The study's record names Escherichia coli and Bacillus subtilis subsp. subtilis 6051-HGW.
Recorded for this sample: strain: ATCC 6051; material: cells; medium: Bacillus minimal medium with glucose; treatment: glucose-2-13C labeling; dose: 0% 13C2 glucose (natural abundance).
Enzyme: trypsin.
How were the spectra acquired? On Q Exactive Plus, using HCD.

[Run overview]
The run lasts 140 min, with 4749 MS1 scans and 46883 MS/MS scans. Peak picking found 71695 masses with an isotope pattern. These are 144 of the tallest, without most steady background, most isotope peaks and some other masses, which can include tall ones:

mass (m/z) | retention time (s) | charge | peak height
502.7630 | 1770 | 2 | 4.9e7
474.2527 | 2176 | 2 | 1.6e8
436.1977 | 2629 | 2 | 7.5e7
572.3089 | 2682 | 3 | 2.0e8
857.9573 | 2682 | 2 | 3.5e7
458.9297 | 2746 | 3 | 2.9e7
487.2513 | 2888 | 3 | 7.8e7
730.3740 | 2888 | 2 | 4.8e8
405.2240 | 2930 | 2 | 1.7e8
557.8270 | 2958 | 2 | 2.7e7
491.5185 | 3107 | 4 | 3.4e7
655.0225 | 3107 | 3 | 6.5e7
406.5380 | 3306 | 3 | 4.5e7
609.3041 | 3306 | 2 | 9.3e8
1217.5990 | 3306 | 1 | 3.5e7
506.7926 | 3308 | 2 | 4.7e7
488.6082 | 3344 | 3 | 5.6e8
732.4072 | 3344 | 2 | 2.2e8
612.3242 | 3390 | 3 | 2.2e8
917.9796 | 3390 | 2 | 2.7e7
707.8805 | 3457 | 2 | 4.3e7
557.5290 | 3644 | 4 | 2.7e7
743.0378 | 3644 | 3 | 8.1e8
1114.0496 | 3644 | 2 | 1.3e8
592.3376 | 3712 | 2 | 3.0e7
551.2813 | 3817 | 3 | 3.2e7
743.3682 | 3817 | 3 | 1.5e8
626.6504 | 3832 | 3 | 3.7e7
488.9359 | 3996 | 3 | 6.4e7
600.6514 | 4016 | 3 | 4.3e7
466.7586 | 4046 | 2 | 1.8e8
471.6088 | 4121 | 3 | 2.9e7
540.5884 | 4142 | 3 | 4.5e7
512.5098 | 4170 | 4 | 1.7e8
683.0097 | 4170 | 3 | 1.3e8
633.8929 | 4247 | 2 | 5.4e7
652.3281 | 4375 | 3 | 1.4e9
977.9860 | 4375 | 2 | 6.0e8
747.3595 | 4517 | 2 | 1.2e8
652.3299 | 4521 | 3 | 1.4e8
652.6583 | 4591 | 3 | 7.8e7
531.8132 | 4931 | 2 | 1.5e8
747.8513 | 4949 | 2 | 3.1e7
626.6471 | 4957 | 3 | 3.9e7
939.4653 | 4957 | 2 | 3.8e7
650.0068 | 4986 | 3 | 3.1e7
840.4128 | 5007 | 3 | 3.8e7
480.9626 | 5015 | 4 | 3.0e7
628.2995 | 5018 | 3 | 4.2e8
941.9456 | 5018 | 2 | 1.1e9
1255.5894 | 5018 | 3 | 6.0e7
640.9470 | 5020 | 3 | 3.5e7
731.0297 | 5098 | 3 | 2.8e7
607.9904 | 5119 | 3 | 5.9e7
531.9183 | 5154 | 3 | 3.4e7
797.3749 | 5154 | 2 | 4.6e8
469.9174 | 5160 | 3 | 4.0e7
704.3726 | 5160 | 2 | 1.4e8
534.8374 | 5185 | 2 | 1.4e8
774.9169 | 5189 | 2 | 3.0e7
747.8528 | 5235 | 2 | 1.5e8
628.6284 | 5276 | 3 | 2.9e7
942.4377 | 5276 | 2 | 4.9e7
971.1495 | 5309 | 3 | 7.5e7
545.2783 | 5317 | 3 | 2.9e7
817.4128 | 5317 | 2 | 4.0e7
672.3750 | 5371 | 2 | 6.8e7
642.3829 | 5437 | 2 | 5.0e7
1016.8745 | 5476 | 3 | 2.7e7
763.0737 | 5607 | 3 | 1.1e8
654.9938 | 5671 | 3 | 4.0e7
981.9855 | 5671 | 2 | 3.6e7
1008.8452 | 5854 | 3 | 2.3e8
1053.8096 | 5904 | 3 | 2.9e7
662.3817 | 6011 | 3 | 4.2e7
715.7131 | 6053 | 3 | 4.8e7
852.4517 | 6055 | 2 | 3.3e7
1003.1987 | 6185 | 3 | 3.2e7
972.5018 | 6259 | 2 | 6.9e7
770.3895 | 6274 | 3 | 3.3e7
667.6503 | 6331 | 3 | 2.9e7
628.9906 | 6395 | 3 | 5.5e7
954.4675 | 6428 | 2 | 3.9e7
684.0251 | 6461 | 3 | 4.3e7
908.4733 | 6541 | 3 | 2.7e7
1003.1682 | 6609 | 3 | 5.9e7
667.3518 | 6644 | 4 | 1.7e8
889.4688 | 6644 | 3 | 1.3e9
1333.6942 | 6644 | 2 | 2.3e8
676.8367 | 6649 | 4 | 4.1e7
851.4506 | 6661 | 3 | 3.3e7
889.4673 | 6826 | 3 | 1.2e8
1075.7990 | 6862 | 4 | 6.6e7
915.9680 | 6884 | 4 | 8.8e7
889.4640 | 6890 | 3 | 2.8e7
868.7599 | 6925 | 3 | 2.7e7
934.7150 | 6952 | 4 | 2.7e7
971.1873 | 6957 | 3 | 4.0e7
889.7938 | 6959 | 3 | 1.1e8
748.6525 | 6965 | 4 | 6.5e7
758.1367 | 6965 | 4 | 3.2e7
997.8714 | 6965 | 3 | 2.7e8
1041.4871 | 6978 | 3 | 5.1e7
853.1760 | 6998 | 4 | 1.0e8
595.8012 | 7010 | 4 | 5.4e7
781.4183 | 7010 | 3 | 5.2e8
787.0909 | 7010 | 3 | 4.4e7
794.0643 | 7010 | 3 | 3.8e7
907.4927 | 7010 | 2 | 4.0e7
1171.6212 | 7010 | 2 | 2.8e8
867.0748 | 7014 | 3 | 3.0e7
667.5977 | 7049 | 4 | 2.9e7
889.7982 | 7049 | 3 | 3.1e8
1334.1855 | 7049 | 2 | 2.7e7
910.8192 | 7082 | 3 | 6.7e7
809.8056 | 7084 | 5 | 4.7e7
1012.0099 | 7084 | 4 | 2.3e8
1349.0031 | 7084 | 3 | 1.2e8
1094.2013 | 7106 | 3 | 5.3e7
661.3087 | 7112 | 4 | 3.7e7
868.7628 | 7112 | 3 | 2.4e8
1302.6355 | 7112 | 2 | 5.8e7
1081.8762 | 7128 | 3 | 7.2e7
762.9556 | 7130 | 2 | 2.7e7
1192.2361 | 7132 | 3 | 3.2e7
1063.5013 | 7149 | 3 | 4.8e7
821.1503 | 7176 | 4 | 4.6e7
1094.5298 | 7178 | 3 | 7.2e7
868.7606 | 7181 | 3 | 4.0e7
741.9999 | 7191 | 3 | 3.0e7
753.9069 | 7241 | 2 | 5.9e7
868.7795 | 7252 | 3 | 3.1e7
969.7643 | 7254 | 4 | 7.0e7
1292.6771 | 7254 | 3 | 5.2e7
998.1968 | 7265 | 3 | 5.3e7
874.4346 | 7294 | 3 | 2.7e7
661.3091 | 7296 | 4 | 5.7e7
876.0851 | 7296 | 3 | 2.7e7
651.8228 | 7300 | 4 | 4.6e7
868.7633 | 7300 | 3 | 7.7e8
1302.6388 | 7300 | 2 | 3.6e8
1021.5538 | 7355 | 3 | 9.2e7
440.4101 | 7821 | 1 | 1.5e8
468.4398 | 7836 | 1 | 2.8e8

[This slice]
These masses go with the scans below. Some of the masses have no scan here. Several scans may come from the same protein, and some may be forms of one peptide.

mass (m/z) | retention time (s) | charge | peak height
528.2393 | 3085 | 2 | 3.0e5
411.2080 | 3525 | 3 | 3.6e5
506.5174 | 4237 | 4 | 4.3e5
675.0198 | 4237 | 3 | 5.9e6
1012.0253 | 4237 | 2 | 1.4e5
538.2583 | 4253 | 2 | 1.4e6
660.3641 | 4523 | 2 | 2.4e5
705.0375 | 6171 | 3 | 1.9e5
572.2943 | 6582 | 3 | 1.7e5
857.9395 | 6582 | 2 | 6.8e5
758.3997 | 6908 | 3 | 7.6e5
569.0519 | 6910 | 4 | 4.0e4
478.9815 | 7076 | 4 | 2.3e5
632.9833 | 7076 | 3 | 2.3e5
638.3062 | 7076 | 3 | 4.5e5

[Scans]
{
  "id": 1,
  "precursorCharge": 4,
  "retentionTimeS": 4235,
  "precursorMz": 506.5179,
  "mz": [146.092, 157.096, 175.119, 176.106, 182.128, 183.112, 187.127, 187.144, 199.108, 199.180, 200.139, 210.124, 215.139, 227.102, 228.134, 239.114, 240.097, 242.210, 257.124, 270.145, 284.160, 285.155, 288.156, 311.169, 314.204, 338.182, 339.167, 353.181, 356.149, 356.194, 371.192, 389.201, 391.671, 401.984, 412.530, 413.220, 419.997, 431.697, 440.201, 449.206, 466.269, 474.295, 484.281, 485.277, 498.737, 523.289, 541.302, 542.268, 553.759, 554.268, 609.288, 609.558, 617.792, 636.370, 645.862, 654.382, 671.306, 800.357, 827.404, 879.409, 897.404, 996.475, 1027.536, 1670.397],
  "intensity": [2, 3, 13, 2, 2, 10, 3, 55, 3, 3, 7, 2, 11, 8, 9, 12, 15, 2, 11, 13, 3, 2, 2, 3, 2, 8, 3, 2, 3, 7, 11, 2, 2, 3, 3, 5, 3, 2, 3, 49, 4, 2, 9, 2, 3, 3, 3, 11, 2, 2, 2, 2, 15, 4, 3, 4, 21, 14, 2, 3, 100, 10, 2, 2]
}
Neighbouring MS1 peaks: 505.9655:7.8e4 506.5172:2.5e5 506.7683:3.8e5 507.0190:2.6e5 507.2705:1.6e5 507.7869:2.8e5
Matched peaks: 175.119 (y1+ +R), 413.220 (y3+ +TH), 542.268 (y4+ +E), 671.306 (y5+ +E), 800.357 (y6+ +E), 897.404 (y7+ +P), 449.206 (y7++), 996.475 (y8+ +V), 498.737 (y8++), 215.139 (b2+ +TL), 389.201 (b4+ +SS), 391.671 (y6-H2O++), 440.201 (y7-H2O++), 553.759 (y9-H2O++), 617.792 (y10-H2O++), 284.160 (b3-H2O+), 371.192 (b4-H2O+), 484.281 (b5-H2O+), 654.382 (b7-H2O+), 187.144 (a2+), 157.096 (internal-GV), 199.108 (internal-PE-CO), 200.139 (internal-VQ-CO), 227.102 (internal-PE), 228.134 (internal-VQ), 239.114 (internal-TH), 257.124 (internal-QQ), 270.145 (internal-LSS-H2O), 285.155 (internal-GVQ), 288.156 (internal-LSS), 314.204 (internal-SII), 356.194 (internal-VQQ)
Call: TLSSIIGVQQVPEEETHR
Match probability: 0.99
Not ruled out: none
From: UTP--glucose-1-phosphate uridylyltransferase (gtaB, Q05852)

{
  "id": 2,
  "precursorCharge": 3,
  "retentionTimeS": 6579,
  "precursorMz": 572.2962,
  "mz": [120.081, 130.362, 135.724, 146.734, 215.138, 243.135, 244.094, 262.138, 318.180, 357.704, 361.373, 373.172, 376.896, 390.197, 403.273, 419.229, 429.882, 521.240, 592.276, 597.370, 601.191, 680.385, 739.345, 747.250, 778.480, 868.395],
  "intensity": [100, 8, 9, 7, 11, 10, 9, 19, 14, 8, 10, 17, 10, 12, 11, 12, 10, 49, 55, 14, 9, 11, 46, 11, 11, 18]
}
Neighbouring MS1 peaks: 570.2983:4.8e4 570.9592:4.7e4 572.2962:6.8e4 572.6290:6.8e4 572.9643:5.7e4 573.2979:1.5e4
Matched peaks: 262.138 (y2+ +DK), 390.197 (y3+ +Q), 521.240 (y4+ +M), 592.276 (y5+ +A), 739.345 (y6+ +F), 868.395 (y7+ +E), 318.180 (b3+ +LGF), 373.172 (y3-NH3+), 215.138 (internal-IT), 243.135 (internal-LE), 244.094 (internal-QD), 419.229 (internal-GFIT), 120.081 (imm(F))
Call: LGFITTTLEFAMQDK
Match probability: 0.99
Not ruled out: none
From: UTP--glucose-1-phosphate uridylyltransferase (gtaB, Q05852)

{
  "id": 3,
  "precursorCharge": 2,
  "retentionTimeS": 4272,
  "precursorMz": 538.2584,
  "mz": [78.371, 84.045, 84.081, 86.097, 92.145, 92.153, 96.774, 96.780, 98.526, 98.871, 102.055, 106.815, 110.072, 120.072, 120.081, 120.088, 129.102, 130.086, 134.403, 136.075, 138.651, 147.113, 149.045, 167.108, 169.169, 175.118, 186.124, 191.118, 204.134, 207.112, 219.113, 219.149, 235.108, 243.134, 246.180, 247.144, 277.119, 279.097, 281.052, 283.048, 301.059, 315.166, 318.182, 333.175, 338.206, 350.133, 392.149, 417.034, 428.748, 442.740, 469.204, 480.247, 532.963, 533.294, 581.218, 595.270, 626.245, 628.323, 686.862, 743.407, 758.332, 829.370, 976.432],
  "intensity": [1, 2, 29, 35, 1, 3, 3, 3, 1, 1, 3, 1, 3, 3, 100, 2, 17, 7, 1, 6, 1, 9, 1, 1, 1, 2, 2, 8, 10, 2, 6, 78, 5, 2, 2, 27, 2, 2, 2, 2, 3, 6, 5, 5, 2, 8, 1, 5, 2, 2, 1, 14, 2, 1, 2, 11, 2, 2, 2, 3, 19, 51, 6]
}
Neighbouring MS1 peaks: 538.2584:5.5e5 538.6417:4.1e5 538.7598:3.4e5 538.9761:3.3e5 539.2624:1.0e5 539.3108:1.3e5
Matched peaks: 147.113 (y1+ +K), 204.134 (y2+ +G), 333.175 (y3+ +E), 480.247 (y4+ +F), 595.270 (y5+ +D), 758.332 (y6+ +Y), 829.370 (y7+ +A), 976.432 (y8+ +F), 247.144 (b2+ +VF), 318.182 (b3+ +A), 129.102 (y1-H2O+), 130.086 (y1-NH3+), 186.124 (y2-H2O+), 315.166 (y3-H2O+), 219.149 (a2+), 191.118 (internal-FA-CO), 207.112 (internal-AY-CO), 219.113 (internal-FA), 235.108 (internal-AY), 277.119 (internal-FE), 279.097 (internal-YD), 350.133 (internal-AYD), 84.045 (imm(E-H2O)), 84.081 (imm(K-NH3)), 102.055 (imm(E)), 120.081 (imm(F)), 136.075 (imm(Y))
Call: VFAYDFEGK
Match probability: 0.99
Not ruled out: none
From: UTP--glucose-1-phosphate uridylyltransferase (gtaB, Q05852)

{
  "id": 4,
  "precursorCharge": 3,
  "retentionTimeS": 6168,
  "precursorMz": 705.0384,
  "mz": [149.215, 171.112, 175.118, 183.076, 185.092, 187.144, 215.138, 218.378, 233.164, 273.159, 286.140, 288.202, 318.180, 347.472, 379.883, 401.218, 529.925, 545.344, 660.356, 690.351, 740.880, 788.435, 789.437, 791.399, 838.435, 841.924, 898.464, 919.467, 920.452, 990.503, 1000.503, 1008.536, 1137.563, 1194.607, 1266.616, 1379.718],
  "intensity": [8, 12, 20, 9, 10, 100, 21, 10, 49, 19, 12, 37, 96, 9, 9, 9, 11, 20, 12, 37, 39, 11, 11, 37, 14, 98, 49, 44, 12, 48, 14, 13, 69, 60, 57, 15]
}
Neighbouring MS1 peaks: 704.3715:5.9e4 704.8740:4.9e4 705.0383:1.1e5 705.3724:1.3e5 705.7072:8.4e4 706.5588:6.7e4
Compared with scan 2, the neutral mass is about 398.23 Da heavier. Recurring here: that scan's b3+. Moved by the same mass: scan 2's y2+ to 660.356 (y5+ here), y3+ to 788.435 (y6+ here), y4+ to 919.467 (y7+ here), y5+ to 990.503 (y8+ here), y6+ to 1137.563 (y9+ here).
Matched peaks: 175.118 (y1+ +R), 288.202 (y2+ +L), 545.344 (y4+ +KE), 660.356 (y5+ +D), 788.435 (y6+ +Q), 919.467 (y7+ +M), 990.503 (y8+ +A), 1137.563 (y9+ +F), 1266.616 (y10+ +E), 1379.718 (y11+ +L), 690.351 (y11++), 740.880 (y12++ +T), 791.399 (y13++ +T), 841.924 (y14++ +T), 898.464 (y15++ +I), 1000.503 (y17++ +GF), 171.112 (b2+ +LG), 318.180 (b3+ +F), 187.144 (internal-IT-CO), 215.138 (internal-IT)
Call: LGFITTTLEFAMQDKELR
Match probability: 0.99
Not ruled out: none
From: UTP--glucose-1-phosphate uridylyltransferase (gtaB, Q05852)

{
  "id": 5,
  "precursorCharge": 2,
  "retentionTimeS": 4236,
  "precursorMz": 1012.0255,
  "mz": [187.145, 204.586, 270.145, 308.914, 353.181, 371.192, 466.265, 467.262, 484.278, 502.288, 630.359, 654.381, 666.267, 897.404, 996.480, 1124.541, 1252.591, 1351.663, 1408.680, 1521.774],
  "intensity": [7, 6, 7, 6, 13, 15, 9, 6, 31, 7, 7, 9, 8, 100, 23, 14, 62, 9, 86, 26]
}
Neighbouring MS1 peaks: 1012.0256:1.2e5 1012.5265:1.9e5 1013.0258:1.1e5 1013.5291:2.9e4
Matched peaks: 897.404 (y7+), 996.480 (y8+ +V), 1124.541 (y9+ +Q), 1252.591 (y10+ +Q), 1351.663 (y11+ +V), 1408.680 (y12+ +G), 1521.774 (y13+ +I), 502.288 (b5+), 371.192 (b4-H2O+), 484.278 (b5-H2O+), 654.381 (b7-H2O+), 187.145 (a2+)
Call: TLSSIIGVQQVPEEETHR
Match probability: 0.90
Not ruled out: none
From: UTP--glucose-1-phosphate uridylyltransferase (gtaB, Q05852)

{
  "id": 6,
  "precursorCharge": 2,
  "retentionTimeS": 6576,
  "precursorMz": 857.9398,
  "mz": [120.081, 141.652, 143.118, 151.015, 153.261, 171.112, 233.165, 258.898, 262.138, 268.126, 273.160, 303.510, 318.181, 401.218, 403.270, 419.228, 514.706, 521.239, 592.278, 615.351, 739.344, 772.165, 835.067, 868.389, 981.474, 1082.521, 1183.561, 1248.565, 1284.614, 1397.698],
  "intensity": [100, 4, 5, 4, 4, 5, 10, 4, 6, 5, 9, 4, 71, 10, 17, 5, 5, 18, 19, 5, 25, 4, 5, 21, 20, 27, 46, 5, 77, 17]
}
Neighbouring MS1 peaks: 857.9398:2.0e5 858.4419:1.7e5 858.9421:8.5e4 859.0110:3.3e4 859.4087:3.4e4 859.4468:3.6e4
Same neutral mass as scan 2, at another charge and at about the same time. Shared peaks include scan 2's b3+, y2+, y4+, y5+, y6+ and y7+.
Matched peaks: 262.138 (y2+ +DK), 521.239 (y4+ +MQ), 592.278 (y5+ +A), 739.344 (y6+ +F), 868.389 (y7+ +E), 981.474 (y8+ +L), 1082.521 (y9+ +T), 1183.561 (y10+ +T), 1284.614 (y11+ +T), 1397.698 (y12+ +I), 171.112 (b2+ +LG), 318.181 (b3+ +F), 615.351 (b6-H2O+), 143.118 (a2+), 419.228 (internal-GFIT), 120.081 (imm(F))
Call: LGFITTTLEFAMQDK
Match probability: 0.99
Not ruled out: none
From: UTP--glucose-1-phosphate uridylyltransferase (gtaB, Q05852)

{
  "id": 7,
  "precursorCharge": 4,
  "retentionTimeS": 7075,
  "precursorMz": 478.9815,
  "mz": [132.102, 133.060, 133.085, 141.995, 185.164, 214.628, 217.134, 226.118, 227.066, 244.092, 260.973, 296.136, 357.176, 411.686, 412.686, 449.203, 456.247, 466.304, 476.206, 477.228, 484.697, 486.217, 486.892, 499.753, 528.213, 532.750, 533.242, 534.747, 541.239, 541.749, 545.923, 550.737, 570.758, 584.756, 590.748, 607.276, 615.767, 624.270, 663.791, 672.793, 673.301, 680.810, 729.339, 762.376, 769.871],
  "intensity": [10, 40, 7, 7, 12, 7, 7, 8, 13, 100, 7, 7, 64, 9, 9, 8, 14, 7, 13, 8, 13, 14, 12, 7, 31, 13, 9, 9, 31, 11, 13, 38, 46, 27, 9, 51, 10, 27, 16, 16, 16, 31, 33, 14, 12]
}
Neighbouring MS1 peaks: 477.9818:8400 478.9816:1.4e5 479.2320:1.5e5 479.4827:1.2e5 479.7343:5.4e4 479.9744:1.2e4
Matched peaks: 132.102 (y1+ +I), 541.749 (y9++), 607.276 (y10++ +M), 680.810 (y11++ +F), 729.339 (y12++ +P), 244.092 (b2+ +DQ), 357.176 (b3+ +L), 456.247 (b4+ +V), 762.376 (b13++), 532.750 (y9-H2O++), 533.242 (y9-NH3++), 769.871 (y13-H2O++), 227.066 (b2-NH3+)
Call: DQLVPFMEGLLNKEEI with a calcium ion in place of two protons (+37.947 Da) (unlocalised)
Match probability: 0.90
Not ruled out: none
From: UTP--glucose-1-phosphate uridylyltransferase (gtaB, Q05852)

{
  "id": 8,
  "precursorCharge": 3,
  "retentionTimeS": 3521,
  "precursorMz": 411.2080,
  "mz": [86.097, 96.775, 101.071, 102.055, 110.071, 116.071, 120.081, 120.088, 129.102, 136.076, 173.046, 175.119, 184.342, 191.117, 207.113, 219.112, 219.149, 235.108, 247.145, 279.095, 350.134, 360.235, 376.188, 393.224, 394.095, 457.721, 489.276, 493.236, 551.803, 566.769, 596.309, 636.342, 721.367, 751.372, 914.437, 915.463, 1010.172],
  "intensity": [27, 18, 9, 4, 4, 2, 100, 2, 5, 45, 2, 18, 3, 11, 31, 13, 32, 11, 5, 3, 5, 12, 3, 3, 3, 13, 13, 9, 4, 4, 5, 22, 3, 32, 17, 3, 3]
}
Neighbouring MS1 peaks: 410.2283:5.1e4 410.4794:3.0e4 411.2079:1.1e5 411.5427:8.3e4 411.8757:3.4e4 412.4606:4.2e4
Compared with scan 3, the neutral mass is about 156.10 Da heavier. Recurring here: scan 3's b2+. Moved by the same mass: scan 3's y2+ to 360.235 (y3+ here), y3+ to 489.276 (y4+ here), y4+ to 636.342 (y5+ here), y5+ to 751.372 (y6+ here), y6+ to 914.437 (y7+ here).
Matched peaks: 175.119 (y1+ +R), 360.235 (y3+ +GK), 489.276 (y4+ +E), 636.342 (y5+ +F), 751.372 (y6+ +D), 376.188 (y6++), 914.437 (y7+ +Y), 457.721 (y7++), 493.236 (y8++ +A), 566.769 (y9++ +F), 247.145 (b2+ +VF), 219.149 (a2+), 191.117 (internal-FA-CO), 207.113 (internal-AY-CO), 219.112 (internal-FA), 235.108 (internal-AY), 279.095 (internal-YD), 350.134 (internal-AYD), 102.055 (imm(E)), 120.081 (imm(F)), 136.076 (imm(Y))
Call: VFAYDFEGKR
Match probability: 0.99
Not ruled out: none
From: UTP--glucose-1-phosphate uridylyltransferase (gtaB, Q05852)

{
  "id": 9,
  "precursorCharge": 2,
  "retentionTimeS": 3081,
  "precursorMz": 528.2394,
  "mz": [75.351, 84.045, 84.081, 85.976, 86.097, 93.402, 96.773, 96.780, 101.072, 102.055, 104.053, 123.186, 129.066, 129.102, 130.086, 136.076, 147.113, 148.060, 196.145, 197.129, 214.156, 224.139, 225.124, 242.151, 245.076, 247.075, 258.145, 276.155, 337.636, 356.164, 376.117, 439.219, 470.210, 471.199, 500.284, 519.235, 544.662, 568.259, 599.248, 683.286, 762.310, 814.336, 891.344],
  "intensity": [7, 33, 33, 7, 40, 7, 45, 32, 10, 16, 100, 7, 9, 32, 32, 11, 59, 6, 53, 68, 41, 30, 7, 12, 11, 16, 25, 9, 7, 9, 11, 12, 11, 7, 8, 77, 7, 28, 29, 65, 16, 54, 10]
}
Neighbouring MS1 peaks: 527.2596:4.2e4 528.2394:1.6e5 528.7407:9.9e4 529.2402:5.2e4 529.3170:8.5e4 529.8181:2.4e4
Matched peaks: 147.113 (y1+ +K), 276.155 (y2+ +E), 439.219 (y3+ +Y), 568.259 (y4+ +E), 683.286 (y5+ +D), 814.336 (y6+ +M), 242.151 (b2+ +QL), 129.102 (y1-H2O+), 130.086 (y1-NH3+), 258.145 (y2-H2O+), 224.139 (b2-H2O+), 225.124 (b2-NH3+), 356.164 (b3-NH3+), 470.210 (b4-H2O+), 471.199 (b4-NH3+), 599.248 (b5-H2O+), 762.310 (b6-H2O+), 891.344 (b7-H2O+), 101.072 (a1+), 214.156 (a2+), 519.235 (parent-H2O++), 245.076 (internal-DE), 247.075 (internal-MD), 376.117 (internal-MDE), 84.045 (imm(E-H2O)), 84.081 (imm(K-NH3)), 86.097 (imm(L/I)), 102.055 (imm(E)), 104.053 (imm(M)), 136.076 (imm(Y))
Call: QLMDEYEK
Match probability: 0.99
Not ruled out: none
From: UTP--glucose-1-phosphate uridylyltransferase (gtaB, Q05852)

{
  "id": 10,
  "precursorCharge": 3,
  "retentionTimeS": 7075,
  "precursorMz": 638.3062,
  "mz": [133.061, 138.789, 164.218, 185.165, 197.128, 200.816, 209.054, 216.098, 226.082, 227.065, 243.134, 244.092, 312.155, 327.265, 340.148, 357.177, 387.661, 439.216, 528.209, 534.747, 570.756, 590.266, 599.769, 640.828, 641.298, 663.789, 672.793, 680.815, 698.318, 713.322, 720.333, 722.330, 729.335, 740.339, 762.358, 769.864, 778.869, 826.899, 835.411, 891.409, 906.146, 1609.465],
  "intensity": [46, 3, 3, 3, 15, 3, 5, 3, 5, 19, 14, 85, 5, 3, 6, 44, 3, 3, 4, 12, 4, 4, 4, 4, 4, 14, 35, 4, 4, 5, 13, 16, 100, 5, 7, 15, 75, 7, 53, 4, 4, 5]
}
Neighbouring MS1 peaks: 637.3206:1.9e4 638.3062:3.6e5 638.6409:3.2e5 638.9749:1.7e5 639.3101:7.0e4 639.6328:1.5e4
Matched peaks: 680.815 (y11++), 729.335 (y12++ +P), 778.869 (y13++ +V), 835.411 (y14++ +L), 244.092 (b2+ +DQ), 357.177 (b3+ +L), 762.358 (b13++), 891.409 (b15++ +EE), 243.134 (y2-H2O+), 720.333 (y12-H2O++), 769.864 (y13-H2O++), 226.082 (b2-H2O+), 227.065 (b2-NH3+), 340.148 (b3-NH3+), 439.216 (b4-NH3+), 216.098 (a2+), 197.128 (internal-VP)
Call: DQLVPFMEGLLNKEEI + a calcium ion in place of two protons (+37.947 Da) (site open)
Match probability: 0.40
Not ruled out: none
From: UTP--glucose-1-phosphate uridylyltransferase (gtaB, Q05852), if the peptide is right

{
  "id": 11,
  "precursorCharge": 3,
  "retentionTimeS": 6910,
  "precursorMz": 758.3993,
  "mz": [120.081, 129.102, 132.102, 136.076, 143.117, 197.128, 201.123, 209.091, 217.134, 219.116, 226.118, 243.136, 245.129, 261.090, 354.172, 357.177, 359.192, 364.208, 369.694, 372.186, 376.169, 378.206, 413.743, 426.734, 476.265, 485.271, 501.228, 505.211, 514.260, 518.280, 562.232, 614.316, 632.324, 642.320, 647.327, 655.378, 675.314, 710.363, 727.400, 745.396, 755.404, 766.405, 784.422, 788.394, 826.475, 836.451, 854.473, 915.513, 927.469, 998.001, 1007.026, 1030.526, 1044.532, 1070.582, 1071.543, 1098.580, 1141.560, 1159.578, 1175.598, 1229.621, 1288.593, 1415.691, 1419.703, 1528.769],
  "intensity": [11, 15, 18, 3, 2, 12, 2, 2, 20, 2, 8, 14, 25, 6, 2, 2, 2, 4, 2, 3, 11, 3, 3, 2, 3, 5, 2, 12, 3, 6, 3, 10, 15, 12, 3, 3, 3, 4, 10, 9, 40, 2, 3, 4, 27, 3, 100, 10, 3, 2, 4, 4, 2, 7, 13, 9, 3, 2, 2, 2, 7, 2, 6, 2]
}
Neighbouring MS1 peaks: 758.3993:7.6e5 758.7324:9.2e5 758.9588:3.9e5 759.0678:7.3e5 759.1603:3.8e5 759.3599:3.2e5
Matched peaks: 132.102 (y1+ +I), 518.280 (y4+ +KEE), 632.324 (y5+ +N), 745.396 (y6+ +L), 915.513 (y8+ +GL), 1175.598 (y10+ +ME), 1419.703 (y12+ +PF), 710.363 (y12++), 243.136 (b2+ +EL), 514.260 (b4+ +RD), 642.320 (b5+ +Q), 755.404 (b6+ +L), 378.206 (b6++), 854.473 (b7+ +V), 476.265 (b8++ +P), 1098.580 (b9+ +F), 1229.621 (b10+ +M), 1415.691 (b12+ +EG), 1528.769 (b13+ +L), 1007.026 (b17++), 1071.543 (b18++ +E), 614.316 (y5-H2O+), 727.400 (y6-H2O+), 364.208 (y6-H2O++), 369.694 (b6-NH3++), 836.451 (b7-H2O+), 826.475 (a7+), 197.128 (internal-VP), 217.134 (internal-PF-CO), 245.129 (internal-PF), 261.090 (internal-ME), 357.177 (internal-DQL), 372.186 (internal-NKE), 376.169 (internal-PFM), 485.271 (internal-LNKE), 501.228 (internal-NKEE), 505.211 (internal-PFME), 562.232 (internal-PFMEG), 675.314 (internal-PFMEGL), 120.081 (imm(F))
Call: ELRDQLVPFMEGLLNKEEI
Match probability: 0.99
Not ruled out: none
From: UTP--glucose-1-phosphate uridylyltransferase (gtaB, Q05852)

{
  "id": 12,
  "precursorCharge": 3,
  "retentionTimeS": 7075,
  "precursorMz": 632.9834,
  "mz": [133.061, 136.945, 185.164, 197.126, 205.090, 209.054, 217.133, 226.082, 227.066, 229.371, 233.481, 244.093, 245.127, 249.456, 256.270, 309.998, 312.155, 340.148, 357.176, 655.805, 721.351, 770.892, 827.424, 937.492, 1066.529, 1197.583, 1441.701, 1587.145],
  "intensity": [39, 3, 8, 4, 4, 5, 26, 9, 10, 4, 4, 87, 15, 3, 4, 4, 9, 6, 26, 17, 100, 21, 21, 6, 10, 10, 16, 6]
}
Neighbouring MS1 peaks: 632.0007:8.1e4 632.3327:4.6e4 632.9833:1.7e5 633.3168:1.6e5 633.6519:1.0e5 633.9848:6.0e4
Matched peaks: 937.492 (y8+), 1066.529 (y9+ +E), 1197.583 (y10+ +M), 1441.701 (y12+ +PF), 721.351 (y12++), 770.892 (y13++ +V), 827.424 (y14++ +L), 244.093 (b2+ +DQ), 357.176 (b3+ +L), 226.082 (b2-H2O+), 227.066 (b2-NH3+), 340.148 (b3-NH3+), 197.126 (internal-VP), 217.133 (internal-PF-CO), 245.127 (internal-PF)
Call: DQLVPFMEGLLNKEEI and a sodium ion in place of a proton (+21.982 Da), position not fixed by the fragments
Match probability: 0.40
Not ruled out: none
From: UTP--glucose-1-phosphate uridylyltransferase (gtaB, Q05852), if the peptide is right

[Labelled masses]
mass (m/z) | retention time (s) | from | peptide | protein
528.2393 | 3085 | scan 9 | QLMDEYEK | gtaB
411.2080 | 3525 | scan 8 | VFAYDFEGKR | gtaB
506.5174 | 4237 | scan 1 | TLSSIIGVQQVPEEETHR | gtaB
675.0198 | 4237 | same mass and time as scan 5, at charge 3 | TLSSIIGVQQVPEEETHR | gtaB
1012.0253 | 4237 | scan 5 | TLSSIIGVQQVPEEETHR | gtaB
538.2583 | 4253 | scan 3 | VFAYDFEGK | gtaB
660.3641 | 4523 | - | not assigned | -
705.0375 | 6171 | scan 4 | LGFITTTLEFAMQDKELR | gtaB
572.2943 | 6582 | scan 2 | LGFITTTLEFAMQDK | gtaB
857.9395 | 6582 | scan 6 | LGFITTTLEFAMQDK | gtaB
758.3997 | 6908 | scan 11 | ELRDQLVPFMEGLLNKEEI | gtaB
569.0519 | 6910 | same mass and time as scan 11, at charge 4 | ELRDQLVPFMEGLLNKEEI | gtaB
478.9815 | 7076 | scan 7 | DQLVPFMEGLLNKEEI and a calcium ion in place of two protons (+37.947 Da), position not fixed by the fragments | gtaB
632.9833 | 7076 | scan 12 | DQLVPFMEGLLNKEEI plus a sodium ion in place of a proton (+21.982 Da), site not determined (only a guess) | gtaB, if the peptide is right
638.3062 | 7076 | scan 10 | DQLVPFMEGLLNKEEI with a calcium ion in place of two protons (+37.947 Da); the site is not settled (only a guess) | gtaB, if the peptide is right

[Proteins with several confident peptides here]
- Scans 1, 2, 3, 4, 5, 6, 7, 8, 9 and 11: 8 peptides of UTP--glucose-1-phosphate uridylyltransferase (gtaB, Q05852). These scans cover residues 144-169, 243-252 and 259-292 of its 292 residues. Scans 10 and 12 may belong here too.